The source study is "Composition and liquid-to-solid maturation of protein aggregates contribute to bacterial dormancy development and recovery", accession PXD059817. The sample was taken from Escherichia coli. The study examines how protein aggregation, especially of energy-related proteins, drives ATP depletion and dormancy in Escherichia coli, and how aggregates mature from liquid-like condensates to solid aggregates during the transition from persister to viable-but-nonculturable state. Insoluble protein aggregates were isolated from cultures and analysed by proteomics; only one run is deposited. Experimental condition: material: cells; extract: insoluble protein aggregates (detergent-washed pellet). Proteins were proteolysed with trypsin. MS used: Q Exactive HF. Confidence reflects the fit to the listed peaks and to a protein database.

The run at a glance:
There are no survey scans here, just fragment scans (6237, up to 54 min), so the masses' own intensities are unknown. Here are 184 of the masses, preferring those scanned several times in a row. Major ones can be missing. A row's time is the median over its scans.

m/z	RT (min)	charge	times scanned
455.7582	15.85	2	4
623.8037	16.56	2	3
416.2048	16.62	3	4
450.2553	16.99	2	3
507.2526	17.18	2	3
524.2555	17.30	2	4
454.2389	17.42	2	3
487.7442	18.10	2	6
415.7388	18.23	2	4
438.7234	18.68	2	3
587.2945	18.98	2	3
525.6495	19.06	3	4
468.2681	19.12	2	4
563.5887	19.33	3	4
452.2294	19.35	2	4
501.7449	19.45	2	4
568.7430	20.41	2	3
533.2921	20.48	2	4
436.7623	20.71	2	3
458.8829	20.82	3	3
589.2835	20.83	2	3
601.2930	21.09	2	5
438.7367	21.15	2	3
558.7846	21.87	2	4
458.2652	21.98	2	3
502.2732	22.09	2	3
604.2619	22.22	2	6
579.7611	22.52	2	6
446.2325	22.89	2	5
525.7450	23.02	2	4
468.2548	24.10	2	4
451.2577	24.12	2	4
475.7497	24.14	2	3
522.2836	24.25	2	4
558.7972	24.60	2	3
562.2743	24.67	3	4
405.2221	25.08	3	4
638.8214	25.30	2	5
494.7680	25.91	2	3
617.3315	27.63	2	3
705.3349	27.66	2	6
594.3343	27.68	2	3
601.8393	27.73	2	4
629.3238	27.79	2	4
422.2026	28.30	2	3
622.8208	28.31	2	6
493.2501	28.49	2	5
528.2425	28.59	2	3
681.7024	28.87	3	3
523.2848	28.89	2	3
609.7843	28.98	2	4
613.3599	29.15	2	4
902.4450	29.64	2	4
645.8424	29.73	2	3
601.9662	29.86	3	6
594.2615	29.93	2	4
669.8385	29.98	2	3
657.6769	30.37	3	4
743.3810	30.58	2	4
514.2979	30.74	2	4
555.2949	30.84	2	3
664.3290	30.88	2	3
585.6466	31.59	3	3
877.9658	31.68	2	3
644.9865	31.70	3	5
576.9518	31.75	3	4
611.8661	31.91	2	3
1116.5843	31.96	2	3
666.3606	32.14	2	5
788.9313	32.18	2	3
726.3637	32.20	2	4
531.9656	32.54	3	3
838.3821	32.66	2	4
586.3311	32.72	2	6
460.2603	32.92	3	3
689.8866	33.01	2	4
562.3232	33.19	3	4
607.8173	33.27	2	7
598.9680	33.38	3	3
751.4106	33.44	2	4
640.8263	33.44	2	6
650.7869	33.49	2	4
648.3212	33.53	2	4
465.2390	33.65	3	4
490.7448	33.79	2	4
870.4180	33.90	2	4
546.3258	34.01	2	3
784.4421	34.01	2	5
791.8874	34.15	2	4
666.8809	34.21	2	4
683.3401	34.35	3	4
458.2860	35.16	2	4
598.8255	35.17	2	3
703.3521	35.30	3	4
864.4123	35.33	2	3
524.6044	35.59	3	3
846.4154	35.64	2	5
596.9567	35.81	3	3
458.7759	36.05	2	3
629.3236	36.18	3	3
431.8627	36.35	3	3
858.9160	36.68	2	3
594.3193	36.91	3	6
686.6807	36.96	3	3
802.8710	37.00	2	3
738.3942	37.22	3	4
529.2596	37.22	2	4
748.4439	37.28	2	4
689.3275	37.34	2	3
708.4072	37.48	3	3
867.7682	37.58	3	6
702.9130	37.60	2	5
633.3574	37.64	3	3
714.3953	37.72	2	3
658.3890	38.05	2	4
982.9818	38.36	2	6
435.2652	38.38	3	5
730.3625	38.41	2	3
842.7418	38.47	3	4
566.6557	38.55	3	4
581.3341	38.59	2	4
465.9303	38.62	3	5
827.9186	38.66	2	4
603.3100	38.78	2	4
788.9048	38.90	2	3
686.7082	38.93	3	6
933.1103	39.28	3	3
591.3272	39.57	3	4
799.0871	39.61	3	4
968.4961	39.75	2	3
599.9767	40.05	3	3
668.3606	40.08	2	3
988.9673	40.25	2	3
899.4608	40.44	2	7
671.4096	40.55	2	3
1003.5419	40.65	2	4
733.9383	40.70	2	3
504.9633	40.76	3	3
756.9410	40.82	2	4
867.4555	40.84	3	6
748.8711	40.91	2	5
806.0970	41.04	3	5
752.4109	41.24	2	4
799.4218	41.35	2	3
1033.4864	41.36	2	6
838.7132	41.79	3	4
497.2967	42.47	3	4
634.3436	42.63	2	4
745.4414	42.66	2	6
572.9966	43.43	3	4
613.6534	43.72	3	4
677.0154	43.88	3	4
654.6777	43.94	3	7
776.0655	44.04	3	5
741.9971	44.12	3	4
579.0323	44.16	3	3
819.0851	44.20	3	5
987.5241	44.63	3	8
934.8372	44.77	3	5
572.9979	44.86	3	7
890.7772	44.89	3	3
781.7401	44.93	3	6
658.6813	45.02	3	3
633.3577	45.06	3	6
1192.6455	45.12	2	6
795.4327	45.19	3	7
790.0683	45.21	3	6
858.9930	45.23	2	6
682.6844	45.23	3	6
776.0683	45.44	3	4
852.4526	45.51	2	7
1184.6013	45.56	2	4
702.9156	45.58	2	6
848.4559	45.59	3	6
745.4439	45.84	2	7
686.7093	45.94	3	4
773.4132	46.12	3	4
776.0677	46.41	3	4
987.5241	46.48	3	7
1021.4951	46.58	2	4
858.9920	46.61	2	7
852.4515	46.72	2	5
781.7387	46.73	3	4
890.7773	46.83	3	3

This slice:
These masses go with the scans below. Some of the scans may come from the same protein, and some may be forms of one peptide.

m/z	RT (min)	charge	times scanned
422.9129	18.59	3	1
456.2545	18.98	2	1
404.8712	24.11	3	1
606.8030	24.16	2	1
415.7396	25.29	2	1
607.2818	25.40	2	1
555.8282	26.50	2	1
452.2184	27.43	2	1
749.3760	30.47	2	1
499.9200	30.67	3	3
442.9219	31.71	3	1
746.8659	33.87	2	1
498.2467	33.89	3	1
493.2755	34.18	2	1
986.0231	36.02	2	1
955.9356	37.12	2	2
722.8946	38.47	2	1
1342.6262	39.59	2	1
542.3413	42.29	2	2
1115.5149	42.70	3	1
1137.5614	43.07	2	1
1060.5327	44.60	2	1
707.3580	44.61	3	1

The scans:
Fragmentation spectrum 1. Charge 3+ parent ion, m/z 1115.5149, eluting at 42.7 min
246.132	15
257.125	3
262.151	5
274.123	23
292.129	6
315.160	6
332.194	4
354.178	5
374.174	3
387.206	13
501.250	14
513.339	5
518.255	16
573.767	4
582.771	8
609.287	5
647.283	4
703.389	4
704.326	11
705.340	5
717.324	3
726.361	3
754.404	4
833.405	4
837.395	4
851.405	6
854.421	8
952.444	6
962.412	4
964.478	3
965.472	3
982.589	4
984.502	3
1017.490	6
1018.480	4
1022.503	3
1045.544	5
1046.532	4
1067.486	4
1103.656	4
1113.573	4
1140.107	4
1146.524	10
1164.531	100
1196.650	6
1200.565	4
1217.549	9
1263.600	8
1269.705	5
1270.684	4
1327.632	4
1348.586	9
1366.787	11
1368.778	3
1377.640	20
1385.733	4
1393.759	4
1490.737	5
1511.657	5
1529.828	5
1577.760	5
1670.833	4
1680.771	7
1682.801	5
Call: C(cam)LINPQQYEAMYQQSINVPDTFWGEQGK
Confidence: 99%
Source protein: Acetyl-coenzyme A synthetase (acs, P27550)
Fragment ions:
ion	m/z
a2	246.132
int(QQ)	257.125
b2	274.123
int(QY)	292.129
y3	332.194
int(PQQ)	354.178
b3	387.206
b4	501.250
y5	518.255
y10-18^2	573.767
y10^2	582.771
int(PDTFW)	647.283
y6	704.326
int(PQQYEA)	717.324
b6	726.361
y7-18	833.405
b7-17	837.395
y7	851.405
b7	854.421
y8	952.444
b8	1017.490
y9	1067.486
b9	1146.524
y10	1164.531
b10	1217.549
y11	1263.600
b11	1348.586
y12	1377.640
y13	1490.737
b12	1511.657
y14	1577.760

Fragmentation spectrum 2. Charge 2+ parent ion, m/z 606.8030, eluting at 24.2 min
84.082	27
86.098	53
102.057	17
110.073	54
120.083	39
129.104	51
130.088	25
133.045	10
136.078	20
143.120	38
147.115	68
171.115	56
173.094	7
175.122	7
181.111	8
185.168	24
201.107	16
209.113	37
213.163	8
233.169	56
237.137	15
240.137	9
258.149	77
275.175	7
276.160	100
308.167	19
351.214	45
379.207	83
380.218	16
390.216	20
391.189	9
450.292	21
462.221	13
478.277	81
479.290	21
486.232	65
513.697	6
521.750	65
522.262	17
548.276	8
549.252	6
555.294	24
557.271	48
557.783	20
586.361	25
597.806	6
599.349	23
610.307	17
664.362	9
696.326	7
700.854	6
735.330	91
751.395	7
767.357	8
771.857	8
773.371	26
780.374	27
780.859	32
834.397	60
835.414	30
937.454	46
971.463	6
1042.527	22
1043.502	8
Call: VAAHVWSADEK
Confidence: 99%
Source protein: Aldose 1-epimerase (galM, P0A9C3)
Fragment ions:
ion	m/z
imm(K-17)	84.082
imm(E)	102.057
imm(H)	110.073
y1-18	129.104
y1-17	130.088
a2	143.120
y1	147.115
b2	171.115
int(HV)	237.137
y2-18	258.149
y2	276.160
a4	351.214
b4	379.207
y3	391.189
y4	462.221
b5	478.277
y8^2	486.232
y9^2	521.750
y5	549.252
y10^2	557.271
prec-18^2	597.806
b6	664.362
y6	735.330
b7	751.395
y7	834.397
b9	937.454
y8	971.463

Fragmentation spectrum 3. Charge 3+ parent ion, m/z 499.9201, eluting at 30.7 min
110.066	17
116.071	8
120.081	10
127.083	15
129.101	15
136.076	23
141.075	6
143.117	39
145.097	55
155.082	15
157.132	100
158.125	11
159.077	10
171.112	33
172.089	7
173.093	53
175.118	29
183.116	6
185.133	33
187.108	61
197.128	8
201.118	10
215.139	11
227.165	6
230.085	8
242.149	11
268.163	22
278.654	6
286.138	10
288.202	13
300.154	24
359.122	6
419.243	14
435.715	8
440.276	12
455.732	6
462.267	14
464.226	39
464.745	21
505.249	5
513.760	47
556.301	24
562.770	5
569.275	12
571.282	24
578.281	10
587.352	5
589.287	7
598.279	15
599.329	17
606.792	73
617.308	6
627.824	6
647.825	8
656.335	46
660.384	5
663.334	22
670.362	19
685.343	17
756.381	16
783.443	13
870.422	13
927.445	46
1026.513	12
Call: ATLGEVGNAEHMLR
Confidence: 99%
Source protein: Large ribosomal subunit protein uL2 (rplB, P60424)
Fragment ions:
ion	m/z
int(LG-28)	143.117
a2	145.097
b2-18	155.082
int(LG)	171.112
b2	173.093
y1	175.118
int(TL-18)	197.128
int(TL)	215.139
b3-18	268.163
y4^2	278.654
int(GEV)	286.138
y2	288.202
int(LGE)	300.154
y3	419.243
y7^2	435.715
y8^2	464.226
y9-17^2	505.249
y9^2	513.760
y4	556.301
y10-18^2	569.275
y10^2	578.281
y11-17^2	598.279
y11^2	606.792
y12^2	663.334
y5	685.343
y6	756.381
y7	870.422
y8	927.445
y9	1026.513
Likely interfering peptide: ALGLNDELAHSSIR, charge 3, m/z 499.27; its peaks: b3 242.149, y4 462.267, y5 599.329, y6 670.362, y7 783.443

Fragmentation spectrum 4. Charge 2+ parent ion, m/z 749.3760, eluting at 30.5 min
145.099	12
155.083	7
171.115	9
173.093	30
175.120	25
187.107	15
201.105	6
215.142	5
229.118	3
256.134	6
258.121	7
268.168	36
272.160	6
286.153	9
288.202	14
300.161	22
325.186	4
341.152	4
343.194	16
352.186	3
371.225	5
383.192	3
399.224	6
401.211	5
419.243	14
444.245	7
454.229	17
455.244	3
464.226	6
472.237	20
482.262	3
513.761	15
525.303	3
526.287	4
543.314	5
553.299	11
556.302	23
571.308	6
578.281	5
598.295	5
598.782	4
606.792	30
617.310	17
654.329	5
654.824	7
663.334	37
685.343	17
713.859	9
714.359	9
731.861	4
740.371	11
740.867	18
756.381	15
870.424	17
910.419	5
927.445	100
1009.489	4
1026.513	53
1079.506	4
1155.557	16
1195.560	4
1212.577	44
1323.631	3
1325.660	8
The same neutral mass as scan 3, at another charge and at about the same time. Shared peaks include that scan's y7, y8, y8^2, y9, y9^2, y10^2, y11^2 and y12^2.
Call: ATLGEVGNAEHMLR
Confidence: 99%
Source protein: Large ribosomal subunit protein uL2 (rplB, P60424)
Fragment ions:
ion	m/z
a2	145.099
b2-18	155.083
b2	173.093
y1	175.120
int(EV)	229.118
b3-18	268.168
int(TLG)	272.160
y2	288.202
b4-18	325.186
b4	343.194
int(LGEV)	399.224
y3	419.243
a5	444.245
b5-18	454.229
y8^2	464.226
b5	472.237
y9^2	513.761
a6	543.314
b6-18	553.299
y4	556.302
b6	571.308
y10^2	578.281
y11^2	606.792
y12-18^2	654.329
y12-17^2	654.824
y12^2	663.334
y5	685.343
y13^2	713.859
y13^2 isotope	714.359
prec-18^2	740.371
prec-17^2	740.867
y6	756.381
y7	870.424
y8-17	910.419
y8	927.445
y9-17	1009.489
y9	1026.513
b11	1079.506
y10	1155.557
y11-17	1195.560
y11	1212.577
b13	1323.631
y12	1325.660

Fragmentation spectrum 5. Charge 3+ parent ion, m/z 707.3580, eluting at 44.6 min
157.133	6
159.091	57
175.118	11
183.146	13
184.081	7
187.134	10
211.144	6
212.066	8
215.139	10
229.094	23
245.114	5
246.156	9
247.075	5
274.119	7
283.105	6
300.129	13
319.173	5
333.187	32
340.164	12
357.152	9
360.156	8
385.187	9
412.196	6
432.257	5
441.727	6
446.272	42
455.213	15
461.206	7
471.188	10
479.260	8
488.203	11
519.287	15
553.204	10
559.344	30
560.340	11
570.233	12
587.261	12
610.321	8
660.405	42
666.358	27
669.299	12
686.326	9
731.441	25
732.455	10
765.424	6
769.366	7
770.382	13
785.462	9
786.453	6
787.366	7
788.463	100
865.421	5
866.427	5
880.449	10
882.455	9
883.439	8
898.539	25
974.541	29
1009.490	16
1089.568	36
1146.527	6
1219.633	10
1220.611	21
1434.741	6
Call: NNAGMVVTLMDWGATLLSAR
Confidence: 99%
Source protein: Aldose 1-epimerase (galM, P0A9C3)
Fragment ions:
ion	m/z
imm(W)	159.091
y1	175.118
b2-17	212.066
int(TL)	215.139
b2	229.094
y2	246.156
int(MD)	247.075
b3-17	283.105
b3	300.129
y3	333.187
b4	357.152
int(LMD)	360.156
y4	446.272
int(TLMD)	461.206
y9-17^2	479.260
b6-17	570.233
b6	587.261
y6	660.405
b7-17	669.299
b7	686.326
y7	731.441
b8-18	769.366
y8	788.463
y16^2	882.455
b9-17	883.439
y9	974.541
y10	1089.568
b11	1146.527
y11	1220.611
y13	1434.741

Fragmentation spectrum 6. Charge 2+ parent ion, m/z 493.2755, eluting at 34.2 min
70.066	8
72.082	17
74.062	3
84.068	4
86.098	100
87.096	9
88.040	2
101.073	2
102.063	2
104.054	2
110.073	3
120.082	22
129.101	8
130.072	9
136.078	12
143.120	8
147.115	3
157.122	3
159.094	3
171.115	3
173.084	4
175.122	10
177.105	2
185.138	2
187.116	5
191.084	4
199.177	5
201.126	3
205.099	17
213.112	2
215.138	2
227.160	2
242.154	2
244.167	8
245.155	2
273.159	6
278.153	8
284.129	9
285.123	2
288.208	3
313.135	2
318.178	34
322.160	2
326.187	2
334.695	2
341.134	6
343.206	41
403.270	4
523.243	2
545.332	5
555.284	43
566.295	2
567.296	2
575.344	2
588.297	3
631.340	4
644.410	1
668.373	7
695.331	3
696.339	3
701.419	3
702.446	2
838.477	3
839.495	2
Call: FGLLPDPAR
Confidence: 98%
Source protein: Transcription-repair-coupling factor (mfd, P30958)
Fragment ions:
ion	m/z
imm(P)	70.066
imm(L/I)	86.098
imm(D)	88.040
imm(F)	120.082
y1	175.122
a2	177.105
b2	205.099
y5^2	278.153
b3	318.178
y3-17	326.187
y6^2	334.695
y3	343.206
y5	555.284
y6	668.373
y8	838.477

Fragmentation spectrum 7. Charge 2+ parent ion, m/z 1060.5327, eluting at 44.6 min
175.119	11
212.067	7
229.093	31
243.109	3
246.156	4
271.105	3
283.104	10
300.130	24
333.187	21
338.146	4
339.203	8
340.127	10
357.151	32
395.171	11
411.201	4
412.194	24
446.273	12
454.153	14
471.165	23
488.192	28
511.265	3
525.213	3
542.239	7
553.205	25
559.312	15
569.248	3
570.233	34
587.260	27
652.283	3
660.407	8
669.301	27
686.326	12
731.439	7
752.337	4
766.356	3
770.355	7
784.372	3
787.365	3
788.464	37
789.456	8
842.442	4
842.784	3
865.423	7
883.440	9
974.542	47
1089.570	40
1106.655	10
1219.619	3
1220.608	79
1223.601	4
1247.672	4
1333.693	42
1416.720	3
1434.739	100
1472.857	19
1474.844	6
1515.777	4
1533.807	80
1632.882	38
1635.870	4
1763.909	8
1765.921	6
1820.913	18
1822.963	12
Same neutral mass as scan 5, at another charge and at about the same time. The peaks in common include scan 5's y4, y6, y7, y8, y9, y10, y11 and y13.
Call: NNAGMVVTLMDWGATLLSAR
Confidence: 99%
Source protein: Aldose 1-epimerase (galM, P0A9C3)
Fragment ions:
ion	m/z
y1	175.119
b2-17	212.067
b2	229.093
int(NAG)	243.109
y2	246.156
b3-17	283.104
b3	300.130
y3	333.187
b4-17	340.127
b4	357.151
y4	446.273
b5-17	471.165
b5	488.192
b6-18	569.248
b6-17	570.233
b6	587.260
y6	660.407
b7-17	669.301
b7	686.326
y7	731.439
b8-17	770.355
y8	788.464
b9-17	883.440
y9	974.542
y10	1089.570
y11	1220.608
y12	1333.693
y13-18	1416.720
y13	1434.739
y14	1533.807
y15	1632.882
y16	1763.909

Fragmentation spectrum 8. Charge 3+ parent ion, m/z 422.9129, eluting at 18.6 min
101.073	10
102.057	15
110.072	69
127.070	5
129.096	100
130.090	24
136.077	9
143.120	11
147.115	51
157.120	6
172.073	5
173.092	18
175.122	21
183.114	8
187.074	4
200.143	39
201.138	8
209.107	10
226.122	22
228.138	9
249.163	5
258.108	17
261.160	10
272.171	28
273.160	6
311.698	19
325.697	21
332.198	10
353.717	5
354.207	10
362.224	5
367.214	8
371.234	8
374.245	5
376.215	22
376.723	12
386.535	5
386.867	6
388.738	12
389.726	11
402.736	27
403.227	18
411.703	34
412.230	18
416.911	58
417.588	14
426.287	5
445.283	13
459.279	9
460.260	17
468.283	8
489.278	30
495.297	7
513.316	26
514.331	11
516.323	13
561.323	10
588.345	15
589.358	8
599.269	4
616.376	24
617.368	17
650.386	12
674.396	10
Call: RLGVSHTAIANK
Confidence: 99%
Source protein: HTH-type transcriptional regulatory protein TyrR (tyrR, P07604)
Fragment ions:
ion	m/z
imm(H)	110.072
y1-17	130.090
y1	147.115
y2	261.160
b6^2	325.697
y3	332.198
b7-18^2	367.214
b7^2	376.215
b8-18^2	402.736
b8-17^2	403.227
y8-18^2	412.230
prec-18^3	416.911
b4	426.287
y4	445.283
b9-18^2	459.279
b9^2	468.283
b10-17^2	495.297
b5	513.316
y5	516.323
y6	617.368
b6	650.386

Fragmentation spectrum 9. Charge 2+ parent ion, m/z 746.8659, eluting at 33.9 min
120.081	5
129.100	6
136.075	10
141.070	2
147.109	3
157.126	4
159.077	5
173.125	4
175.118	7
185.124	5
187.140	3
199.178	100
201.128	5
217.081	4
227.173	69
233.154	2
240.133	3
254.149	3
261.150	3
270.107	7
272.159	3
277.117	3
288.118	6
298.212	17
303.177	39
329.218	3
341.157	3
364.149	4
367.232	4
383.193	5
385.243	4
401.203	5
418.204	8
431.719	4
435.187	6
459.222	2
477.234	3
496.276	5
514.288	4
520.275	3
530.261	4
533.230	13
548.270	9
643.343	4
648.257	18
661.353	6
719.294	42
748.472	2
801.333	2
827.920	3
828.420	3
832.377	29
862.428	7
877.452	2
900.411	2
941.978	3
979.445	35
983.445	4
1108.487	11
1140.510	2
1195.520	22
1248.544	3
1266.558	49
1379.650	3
Call: IIASEFLADDDQR
Confidence: 99%
Source protein: Aldose 1-epimerase (galM, P0A9C3)
Fragment ions:
ion	m/z
imm(F)	120.081
int(AS)	159.077
y1	175.118
a2	199.178
int(SE)	217.081
b2	227.173
int(IAS-18)	254.149
int(ASE-18)	270.107
int(IAS)	272.159
int(EF)	277.117
int(ASE)	288.118
b3	298.212
y2	303.177
int(SEF)	364.149
b4-18	367.232
b4	385.243
int(IASE)	401.203
y3	418.204
int(ASEF)	435.187
int(SEFL)	477.234
b5-18	496.276
b5	514.288
y4	533.230
b6-18	643.343
y5	648.257
b6	661.353
y6	719.294
y7	832.377
y8	979.445
y9	1108.487
y10	1195.520
y11-18	1248.544
y11	1266.558
y12	1379.650

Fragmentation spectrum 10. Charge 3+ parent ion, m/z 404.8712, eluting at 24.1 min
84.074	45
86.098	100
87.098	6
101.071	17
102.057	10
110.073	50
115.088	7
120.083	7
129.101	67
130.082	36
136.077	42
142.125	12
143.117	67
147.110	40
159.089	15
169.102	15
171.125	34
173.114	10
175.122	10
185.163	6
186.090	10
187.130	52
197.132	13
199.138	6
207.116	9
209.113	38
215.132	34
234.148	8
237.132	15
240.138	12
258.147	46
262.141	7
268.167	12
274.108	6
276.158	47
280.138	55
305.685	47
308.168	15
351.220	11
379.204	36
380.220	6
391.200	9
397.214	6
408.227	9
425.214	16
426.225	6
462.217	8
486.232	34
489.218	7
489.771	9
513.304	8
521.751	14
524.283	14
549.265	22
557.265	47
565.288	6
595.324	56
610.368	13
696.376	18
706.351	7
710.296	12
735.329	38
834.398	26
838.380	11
Same neutral mass as scan 2, in a different charge state and at about the same time. Shared peaks include scan 2's y1, y2, y4, y6, y7, y8^2, y9^2 and y10^2.
Call: VAAHVWSADEK
Confidence: 99%
Source protein: Aldose 1-epimerase (galM, P0A9C3)
Fragment ions:
ion	m/z
imm(H)	110.073
y1-18	129.101
a2	143.117
y1	147.110
imm(W)	159.089
y2-18	258.147
y2	276.158
int(AAH)	280.138
int(AHV)	308.168
b4	379.204
y4	462.217
y8^2	486.232
y9^2	521.751
y10^2	557.265
y6	735.329
y7	834.398

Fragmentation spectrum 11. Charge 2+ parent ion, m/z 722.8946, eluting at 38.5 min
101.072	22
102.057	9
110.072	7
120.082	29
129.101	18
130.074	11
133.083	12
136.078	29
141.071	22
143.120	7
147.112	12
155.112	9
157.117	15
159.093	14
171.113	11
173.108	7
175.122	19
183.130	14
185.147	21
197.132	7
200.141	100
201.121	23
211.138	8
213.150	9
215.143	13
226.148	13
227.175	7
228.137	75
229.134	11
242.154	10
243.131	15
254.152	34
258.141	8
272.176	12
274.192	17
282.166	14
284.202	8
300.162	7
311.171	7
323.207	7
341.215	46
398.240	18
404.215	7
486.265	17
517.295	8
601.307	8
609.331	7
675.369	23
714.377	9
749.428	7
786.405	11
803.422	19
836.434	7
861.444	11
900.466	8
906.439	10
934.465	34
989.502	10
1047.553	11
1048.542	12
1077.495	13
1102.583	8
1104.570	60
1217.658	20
Call: NLLGLMQGTLQEK
Confidence: 99%
Source protein: Malate synthase G (glcB, P37330)
Fragment ions:
ion	m/z
imm(Q)	101.072
y1-18	129.101
y1	147.112
int(LG)	171.113
a2	200.141
int(LL)	227.175
b2	228.137
y2-18	258.141
b3-18	323.207
b3	341.215
b4	398.240
y3	404.215
y4	517.295
y11^2	609.331
y6	675.369
prec-17^2	714.377
y7-17	786.405
y7	803.422
y8	934.465
y9	1047.553
y10	1104.570
y11	1217.658
Likely interfering peptide: VLQLQFIDPDVR, charge 2, m/z 721.90; its peaks: y4 486.265, y7 861.444, y8 989.502, y9 1102.583

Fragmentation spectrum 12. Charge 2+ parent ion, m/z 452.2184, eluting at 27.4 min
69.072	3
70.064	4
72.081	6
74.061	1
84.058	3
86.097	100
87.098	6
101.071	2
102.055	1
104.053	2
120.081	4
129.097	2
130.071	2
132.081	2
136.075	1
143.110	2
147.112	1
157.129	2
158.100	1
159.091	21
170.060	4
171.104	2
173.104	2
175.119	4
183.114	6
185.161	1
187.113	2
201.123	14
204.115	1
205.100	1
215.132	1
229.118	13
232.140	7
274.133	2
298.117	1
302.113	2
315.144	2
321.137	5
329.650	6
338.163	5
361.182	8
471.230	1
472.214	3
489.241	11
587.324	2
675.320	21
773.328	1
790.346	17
Call: IDWQEGR
Confidence: 99%
Source protein: Acetyl-coenzyme A synthetase (acs, P27550)
Fragment ions:
ion	m/z
imm(L/I)	86.097
imm(Q)	101.071
imm(E)	102.055
imm(W)	159.091
y1	175.119
a2	201.123
b2	229.118
y2	232.140
int(DW)	302.113
int(WQ)	315.144
y5-17^2	329.650
y5^2	338.163
y3	361.182
y4-18	471.230
y4-17	472.214
y4	489.241
y5	675.320
y6	790.346

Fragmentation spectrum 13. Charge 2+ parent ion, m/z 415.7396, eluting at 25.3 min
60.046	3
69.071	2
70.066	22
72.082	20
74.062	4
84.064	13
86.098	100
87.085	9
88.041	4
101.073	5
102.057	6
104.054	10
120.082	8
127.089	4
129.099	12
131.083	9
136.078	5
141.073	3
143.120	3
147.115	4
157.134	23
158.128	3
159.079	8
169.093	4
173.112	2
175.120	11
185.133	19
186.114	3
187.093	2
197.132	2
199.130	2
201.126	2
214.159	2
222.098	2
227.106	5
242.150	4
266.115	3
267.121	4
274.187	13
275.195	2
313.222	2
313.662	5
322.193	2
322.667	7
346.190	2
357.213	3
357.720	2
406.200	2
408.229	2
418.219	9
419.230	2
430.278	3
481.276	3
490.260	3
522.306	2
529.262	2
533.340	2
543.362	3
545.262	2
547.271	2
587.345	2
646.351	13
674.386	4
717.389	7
Call: IAGVTDVR
Confidence: 99%
Source protein: HTH-type transcriptional regulatory protein TyrR (tyrR, P07604)
Fragment ions:
ion	m/z
imm(V)	72.082
imm(L/I)	86.098
a2	157.134
y1	175.120
b3	242.150
y2	274.187
y4	490.260
y6	646.351
y7	717.389

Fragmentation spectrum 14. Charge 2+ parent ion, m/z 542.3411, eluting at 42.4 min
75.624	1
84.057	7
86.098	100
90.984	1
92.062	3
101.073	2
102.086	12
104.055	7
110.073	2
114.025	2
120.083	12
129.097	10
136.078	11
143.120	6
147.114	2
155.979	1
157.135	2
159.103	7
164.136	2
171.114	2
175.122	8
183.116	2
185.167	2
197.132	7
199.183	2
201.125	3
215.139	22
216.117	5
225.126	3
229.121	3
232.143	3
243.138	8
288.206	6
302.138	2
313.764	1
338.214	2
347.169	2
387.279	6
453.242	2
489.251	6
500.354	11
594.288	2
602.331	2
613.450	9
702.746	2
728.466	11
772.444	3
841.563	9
Call: ELLDLLVLR
Confidence: 99%
Source protein: HTH-type transcriptional regulatory protein TyrR (tyrR, P07604)
Fragment ions:
ion	m/z
imm(L/I)	86.098
y1	175.122
int(LD-28)	201.125
a2	215.139
b2-18	225.126
int(LD)	229.121
b2	243.138
y2	288.206
b3-18	338.214
y3	387.279
b4-18	453.242
y4	500.354
y5	613.450
y6	728.466
y7	841.563

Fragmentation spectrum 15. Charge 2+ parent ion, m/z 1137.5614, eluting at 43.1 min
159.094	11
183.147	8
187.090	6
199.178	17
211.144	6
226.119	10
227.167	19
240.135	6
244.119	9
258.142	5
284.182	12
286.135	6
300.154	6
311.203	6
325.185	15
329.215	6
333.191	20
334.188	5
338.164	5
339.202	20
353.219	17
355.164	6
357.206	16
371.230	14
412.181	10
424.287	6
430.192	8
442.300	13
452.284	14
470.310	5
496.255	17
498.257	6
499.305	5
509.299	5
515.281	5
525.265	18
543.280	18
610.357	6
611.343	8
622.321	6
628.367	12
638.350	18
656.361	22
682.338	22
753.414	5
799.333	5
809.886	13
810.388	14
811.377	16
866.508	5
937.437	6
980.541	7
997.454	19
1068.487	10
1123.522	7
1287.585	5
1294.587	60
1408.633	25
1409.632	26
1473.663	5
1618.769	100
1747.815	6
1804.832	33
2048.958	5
Call: ILGSVGEPINPEAWEWYWK
Confidence: 99%
Source protein: Acetyl-coenzyme A synthetase (acs, P27550)
Fragment ions:
ion	m/z
imm(W)	159.094
a2	199.178
int(PI)	211.144
int(PIN)	325.185
y2	333.191
b4-18	353.219
b4	371.230
int(NPEA)	412.181
b5-18	452.284
y3	496.255
int(PINPEA)	622.321
a7	628.367
b7-18	638.350
b7	656.361
y4	682.338
b8	753.414
y12^2	809.886
y12^2 isotope	810.388
y5	811.377
b10	980.541
y6	997.454
y7	1068.487
y9	1294.587
y10	1408.633
y10 isotope	1409.632
y12	1618.769
y13	1747.815
y14	1804.832

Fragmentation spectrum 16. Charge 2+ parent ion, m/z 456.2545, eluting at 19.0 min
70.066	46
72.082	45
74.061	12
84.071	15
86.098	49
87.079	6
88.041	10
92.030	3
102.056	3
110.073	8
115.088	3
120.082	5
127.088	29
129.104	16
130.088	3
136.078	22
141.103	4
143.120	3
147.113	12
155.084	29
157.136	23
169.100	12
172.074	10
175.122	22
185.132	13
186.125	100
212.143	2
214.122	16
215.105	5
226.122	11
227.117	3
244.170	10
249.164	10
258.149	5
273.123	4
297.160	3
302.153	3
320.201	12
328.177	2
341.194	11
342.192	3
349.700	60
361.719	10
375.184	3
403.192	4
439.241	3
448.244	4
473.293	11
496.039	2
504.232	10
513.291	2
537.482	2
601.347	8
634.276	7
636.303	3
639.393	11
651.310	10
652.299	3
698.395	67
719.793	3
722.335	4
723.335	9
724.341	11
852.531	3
Call: NVPQQVAR
Confidence: 80%
Source protein: NH(3)-dependent NAD(+) synthetase (nadE, P18843), if the peptide is right
Fragment ions:
ion	m/z
imm(P)	70.066
imm(V)	72.082
y1	175.122
a2	186.125
b2	214.122
int(PQ)	226.122
y6-17^2	341.194
y6^2	349.700
b4	439.241
y4	473.293
y5	601.347
y6	698.395

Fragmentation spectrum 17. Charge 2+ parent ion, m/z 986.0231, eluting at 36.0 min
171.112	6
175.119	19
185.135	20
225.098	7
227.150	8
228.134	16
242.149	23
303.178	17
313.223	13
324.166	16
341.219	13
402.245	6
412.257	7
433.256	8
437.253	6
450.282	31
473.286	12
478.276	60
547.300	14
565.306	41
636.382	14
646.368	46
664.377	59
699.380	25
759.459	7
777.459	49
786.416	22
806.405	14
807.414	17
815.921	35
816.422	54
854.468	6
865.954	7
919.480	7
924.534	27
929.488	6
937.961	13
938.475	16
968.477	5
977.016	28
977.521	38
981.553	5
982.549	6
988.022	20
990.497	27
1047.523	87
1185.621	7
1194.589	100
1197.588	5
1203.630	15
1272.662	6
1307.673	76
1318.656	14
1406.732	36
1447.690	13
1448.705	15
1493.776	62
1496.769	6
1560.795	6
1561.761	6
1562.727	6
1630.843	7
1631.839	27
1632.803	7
Call: IGAVHSVIFGGFSPEAVAGR
Confidence: 99%
Source protein: Acetyl-coenzyme A synthetase (acs, P27550)
Fragment ions:
ion	m/z
b2	171.112
y1	175.119
int(HS)	225.098
int(GAV)	228.134
b3	242.149
y3	303.178
a4	313.223
int(VHS)	324.166
b4	341.219
y4	402.245
int(HSVI)	437.253
a5	450.282
y5	473.286
b5	478.276
b6-18	547.300
b6	565.306
a7	636.382
b7-18	646.368
b7	664.377
y7	699.380
b8-18	759.459
b8	777.459
y8	786.416
y16-17^2	807.414
y16^2	815.921
y16^2 isotope	816.422
b9	924.534
y19^2	929.488
prec-18^2	977.016
prec-17^2	977.521
b10	981.553
b10 isotope	982.549
y10	990.497
y11	1047.523
y12	1194.589
b13	1272.662
y13	1307.673
y14	1406.732
y15	1493.776
y16	1630.843

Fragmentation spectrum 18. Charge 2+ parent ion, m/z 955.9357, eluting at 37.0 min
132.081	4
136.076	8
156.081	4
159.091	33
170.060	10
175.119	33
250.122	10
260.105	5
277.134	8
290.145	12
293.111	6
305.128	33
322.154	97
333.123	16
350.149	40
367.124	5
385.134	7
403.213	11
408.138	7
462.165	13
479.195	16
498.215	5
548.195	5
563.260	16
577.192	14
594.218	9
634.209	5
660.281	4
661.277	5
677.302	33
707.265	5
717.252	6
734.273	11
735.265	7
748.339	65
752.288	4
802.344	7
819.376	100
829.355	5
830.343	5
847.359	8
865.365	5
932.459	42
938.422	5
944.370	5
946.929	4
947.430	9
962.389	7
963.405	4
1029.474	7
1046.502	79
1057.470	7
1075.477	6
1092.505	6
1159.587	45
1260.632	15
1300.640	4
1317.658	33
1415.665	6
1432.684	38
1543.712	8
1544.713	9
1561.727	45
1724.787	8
Call: WYEDGTLNLAANC(cam)LDR
Confidence: 99%
Source protein: Acetyl-coenzyme A synthetase (acs, P27550)
Fragment ions:
ion	m/z
imm(Y)	136.076
imm(W)	159.091
y1	175.119
y2	290.145
int(YE)	293.111
a2	322.154
b2	350.149
int(YED)	408.138
b3	479.195
y4	563.260
b4	594.218
y5-17	660.281
y5	677.302
b6-18	734.273
y6	748.339
b6	752.288
y7-17	802.344
y7	819.376
b7-18	847.359
b7	865.365
y8	932.459
prec-18^2	946.929
prec-17^2	947.430
b8-17	962.389
y9-17	1029.474
y9	1046.502
b9-17	1075.477
b9	1092.505
y10	1159.587
y11	1260.632
y12-17	1300.640
y12	1317.658
y13-17	1415.665
y13	1432.684
y14-18	1543.712
y14-18 isotope	1544.713
y14	1561.727
y15	1724.787

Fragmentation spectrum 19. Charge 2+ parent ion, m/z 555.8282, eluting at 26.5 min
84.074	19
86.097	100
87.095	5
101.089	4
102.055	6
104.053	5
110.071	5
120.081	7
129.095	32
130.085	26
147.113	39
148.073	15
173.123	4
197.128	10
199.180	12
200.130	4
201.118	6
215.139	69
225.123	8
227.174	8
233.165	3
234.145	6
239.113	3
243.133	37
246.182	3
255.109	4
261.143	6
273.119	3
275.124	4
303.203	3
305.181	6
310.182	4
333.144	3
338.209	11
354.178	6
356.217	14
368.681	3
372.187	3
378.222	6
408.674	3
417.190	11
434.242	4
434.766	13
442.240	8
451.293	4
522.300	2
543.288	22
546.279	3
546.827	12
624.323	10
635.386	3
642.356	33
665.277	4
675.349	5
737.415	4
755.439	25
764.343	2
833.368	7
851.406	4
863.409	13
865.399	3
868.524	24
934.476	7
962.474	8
Call: EILLVTHASK
Confidence: 99%
Source protein: UTP--glucose-1-phosphate uridylyltransferase (galF, P0AAB7)
Fragment ions:
ion	m/z
imm(L/I)	86.097
a1	102.055
imm(H)	110.071
y1-17	130.085
y1	147.113
int(IL-28)	199.180
a2	215.139
b2-18	225.123
int(IL)	227.174
y2	234.145
int(TH)	239.113
b2	243.133
y3	305.181
b3-18	338.209
b3	356.217
y7^2	378.222
y8^2	434.766
y4	442.240
b4-18	451.293
y5	543.288
prec-18^2	546.827
y6	642.356
y7	755.439
y8	868.524

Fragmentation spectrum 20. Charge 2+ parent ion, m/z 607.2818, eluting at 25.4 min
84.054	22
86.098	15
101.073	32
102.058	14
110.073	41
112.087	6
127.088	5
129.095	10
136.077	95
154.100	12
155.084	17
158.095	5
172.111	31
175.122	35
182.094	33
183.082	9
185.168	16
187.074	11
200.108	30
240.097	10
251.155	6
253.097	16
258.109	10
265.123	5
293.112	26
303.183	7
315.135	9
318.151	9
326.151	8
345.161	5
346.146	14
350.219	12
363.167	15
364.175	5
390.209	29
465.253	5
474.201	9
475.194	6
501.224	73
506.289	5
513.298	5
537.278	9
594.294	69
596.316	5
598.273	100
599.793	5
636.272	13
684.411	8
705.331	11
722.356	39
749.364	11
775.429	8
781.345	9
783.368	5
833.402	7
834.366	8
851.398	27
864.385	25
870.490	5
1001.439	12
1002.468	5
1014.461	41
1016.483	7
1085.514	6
Call: QAYEQGFSQR
Confidence: 99%
Source protein: G/U mismatch-specific DNA glycosylase (mug, Q8XAN4)
Fragment ions:
ion	m/z
a1	101.073
imm(R-17)	112.087
imm(Y)	136.077
y1-17	158.095
a2	172.111
y1	175.122
b2-18	182.094
int(EQ-18)	240.097
int(EQ)	258.109
int(YE)	293.112
y2	303.183
b3-18	345.161
b3-17	346.146
b3	363.167
y3	390.209
b4-18	474.201
y4	537.278
y5	594.294
prec-18^2	598.273
y6-17	705.331
y6	722.356
y7-18	833.402
y7-17	834.366
y7	851.398
y8	1014.461
y9	1085.514

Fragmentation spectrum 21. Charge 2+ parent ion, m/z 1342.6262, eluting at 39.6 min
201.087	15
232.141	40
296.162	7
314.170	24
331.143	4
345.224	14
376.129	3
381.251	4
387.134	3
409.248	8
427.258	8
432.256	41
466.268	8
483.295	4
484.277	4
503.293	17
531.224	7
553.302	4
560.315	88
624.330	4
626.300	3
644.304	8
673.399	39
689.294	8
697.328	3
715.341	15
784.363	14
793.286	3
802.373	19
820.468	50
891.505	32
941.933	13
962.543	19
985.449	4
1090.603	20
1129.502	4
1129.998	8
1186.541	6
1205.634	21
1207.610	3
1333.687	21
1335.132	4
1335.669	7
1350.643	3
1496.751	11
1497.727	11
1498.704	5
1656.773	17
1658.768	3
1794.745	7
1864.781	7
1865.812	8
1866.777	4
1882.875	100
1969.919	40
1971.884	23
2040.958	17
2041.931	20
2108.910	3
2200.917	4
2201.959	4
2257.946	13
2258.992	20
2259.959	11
Call: EALLGC(cam)ASPEC(cam)YQDQAAFLGASIGR
Confidence: 99%
Source protein: Aldose 1-epimerase (galM, P0A9C3)
Fragment ions:
ion	m/z
b2	201.087
y2	232.141
b3-18	296.162
b3	314.170
int(LGC(cam))	331.143
y3	345.224
int(GC(cam)AS)	376.129
int(PEC(cam))	387.134
b4-18	409.248
b4	427.258
y4	432.256
b5-18	466.268
b5	484.277
y5	503.293
y6	560.315
b6-18	626.300
b6	644.304
y7	673.399
b7-18	697.328
b7	715.341
b8-18	784.363
int(PEC(cam)YQD)	793.286
b8	802.373
y8	820.468
y9	891.505
y17^2	941.933
y10	962.543
y18^2	985.449
y11	1090.603
y21^2	1129.502
y21^2 isotope	1129.998
y12	1205.634
y13	1333.687
y14	1496.751
y15	1656.773
b17	1864.781
y17	1882.875
y18	1969.919
y19	2040.958

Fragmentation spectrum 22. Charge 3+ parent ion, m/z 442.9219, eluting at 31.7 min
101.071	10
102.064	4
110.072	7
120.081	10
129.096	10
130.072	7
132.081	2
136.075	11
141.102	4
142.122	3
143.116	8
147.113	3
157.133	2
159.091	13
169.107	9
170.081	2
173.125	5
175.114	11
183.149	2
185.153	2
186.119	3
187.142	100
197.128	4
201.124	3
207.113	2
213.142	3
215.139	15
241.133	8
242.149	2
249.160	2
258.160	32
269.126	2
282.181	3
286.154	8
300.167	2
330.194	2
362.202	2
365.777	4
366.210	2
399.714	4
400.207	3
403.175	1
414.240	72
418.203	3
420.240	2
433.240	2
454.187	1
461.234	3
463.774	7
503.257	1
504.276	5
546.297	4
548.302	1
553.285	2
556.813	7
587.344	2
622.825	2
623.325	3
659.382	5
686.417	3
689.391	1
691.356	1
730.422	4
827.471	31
Call: TLWVPALKQDR
Confidence: 99%
Source protein: 6-phosphogluconolactonase (pgl, P52697)
Fragment ions:
ion	m/z
imm(Q)	101.071
imm(W)	159.091
a2	187.142
b2-18	197.128
b2	215.139
int(WV-28)	258.160
int(PAL)	282.181
int(WV)	286.154
int(LW)	300.167
y5^2	330.194
y7^2	414.240
y3	418.203
y8^2	463.774
y4	546.297
y9-17^2	548.302
y9^2	556.813
y5	659.382
y6	730.422
y7	827.471

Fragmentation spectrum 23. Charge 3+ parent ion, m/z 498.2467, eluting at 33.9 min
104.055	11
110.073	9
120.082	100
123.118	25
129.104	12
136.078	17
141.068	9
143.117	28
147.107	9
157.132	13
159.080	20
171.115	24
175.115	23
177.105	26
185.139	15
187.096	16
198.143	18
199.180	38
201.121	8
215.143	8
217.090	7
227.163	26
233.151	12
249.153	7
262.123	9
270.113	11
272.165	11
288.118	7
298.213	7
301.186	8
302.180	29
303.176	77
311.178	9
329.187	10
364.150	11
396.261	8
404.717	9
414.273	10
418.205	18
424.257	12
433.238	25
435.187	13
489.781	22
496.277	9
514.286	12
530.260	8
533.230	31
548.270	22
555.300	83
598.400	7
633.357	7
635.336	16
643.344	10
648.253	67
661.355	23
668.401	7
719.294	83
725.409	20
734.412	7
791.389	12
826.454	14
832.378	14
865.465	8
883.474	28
The same neutral mass as scan 9, in a different charge state and at about the same time. Recurring here: scan 9's b5, b6, y2, y3, y4, y5, y6 and y7.
Call: IIASEFLADDDQR
Confidence: 99%
Source protein: Aldose 1-epimerase (galM, P0A9C3)
Fragment ions:
ion	m/z
imm(F)	120.082
a2	199.180
int(ASE)	288.118
b3	298.213
y2	303.176
int(SEF)	364.150
y3	418.205
int(ASEF)	435.187
b5-18	496.277
b5	514.286
y4	533.230
a6	633.357
b6-18	643.344
y5	648.253
b6	661.355
y6	719.294
y7	832.378

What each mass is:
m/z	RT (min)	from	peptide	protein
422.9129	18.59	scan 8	RLGVSHTAIANK	tyrR
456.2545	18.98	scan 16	NVPQQVAR (uncertain)	nadE, if the peptide is right
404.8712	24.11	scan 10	VAAHVWSADEK	galM
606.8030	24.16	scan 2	VAAHVWSADEK	galM
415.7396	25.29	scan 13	IAGVTDVR	tyrR
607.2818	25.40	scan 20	QAYEQGFSQR	mug
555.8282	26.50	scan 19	EILLVTHASK	galF
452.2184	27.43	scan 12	IDWQEGR	acs
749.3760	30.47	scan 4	ATLGEVGNAEHMLR	rplB
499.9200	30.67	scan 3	ATLGEVGNAEHMLR	rplB
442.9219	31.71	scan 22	TLWVPALKQDR	pgl
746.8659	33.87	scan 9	IIASEFLADDDQR	galM
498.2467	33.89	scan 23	IIASEFLADDDQR	galM
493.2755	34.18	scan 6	FGLLPDPAR	mfd
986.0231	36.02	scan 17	IGAVHSVIFGGFSPEAVAGR	acs
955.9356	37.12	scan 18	WYEDGTLNLAANC(cam)LDR	acs
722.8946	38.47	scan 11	NLLGLMQGTLQEK	glcB
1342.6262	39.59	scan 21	EALLGC(cam)ASPEC(cam)YQDQAAFLGASIGR	galM
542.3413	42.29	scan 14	ELLDLLVLR	tyrR
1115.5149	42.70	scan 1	C(cam)LINPQQYEAMYQQSINVPDTFWGEQGK	acs
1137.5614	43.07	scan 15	ILGSVGEPINPEAWEWYWK	acs
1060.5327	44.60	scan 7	NNAGMVVTLMDWGATLLSAR	galM
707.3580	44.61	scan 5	NNAGMVVTLMDWGATLLSAR	galM

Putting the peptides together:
- Scans 1, 12, 15, 17 and 18: 5 peptides of Acetyl-coenzyme A synthetase (acs, P27550). These scans cover residues 17-44, 69-84, 155-174, 227-233 and 382-400 of its 652 residues.
- Scans 2, 5, 7, 9, 10, 21 and 23: 4 peptides of Aldose 1-epimerase (galM, P0A9C3). These scans cover residues 22-41, 51-75, 227-239 and 259-269 of its 346 residues.
- Scans 8, 13 and 14: 3 peptides of HTH-type transcriptional regulatory protein TyrR (tyrR, P07604). These scans cover residues 16-24, 61-68 and 489-500 of its 513 residues.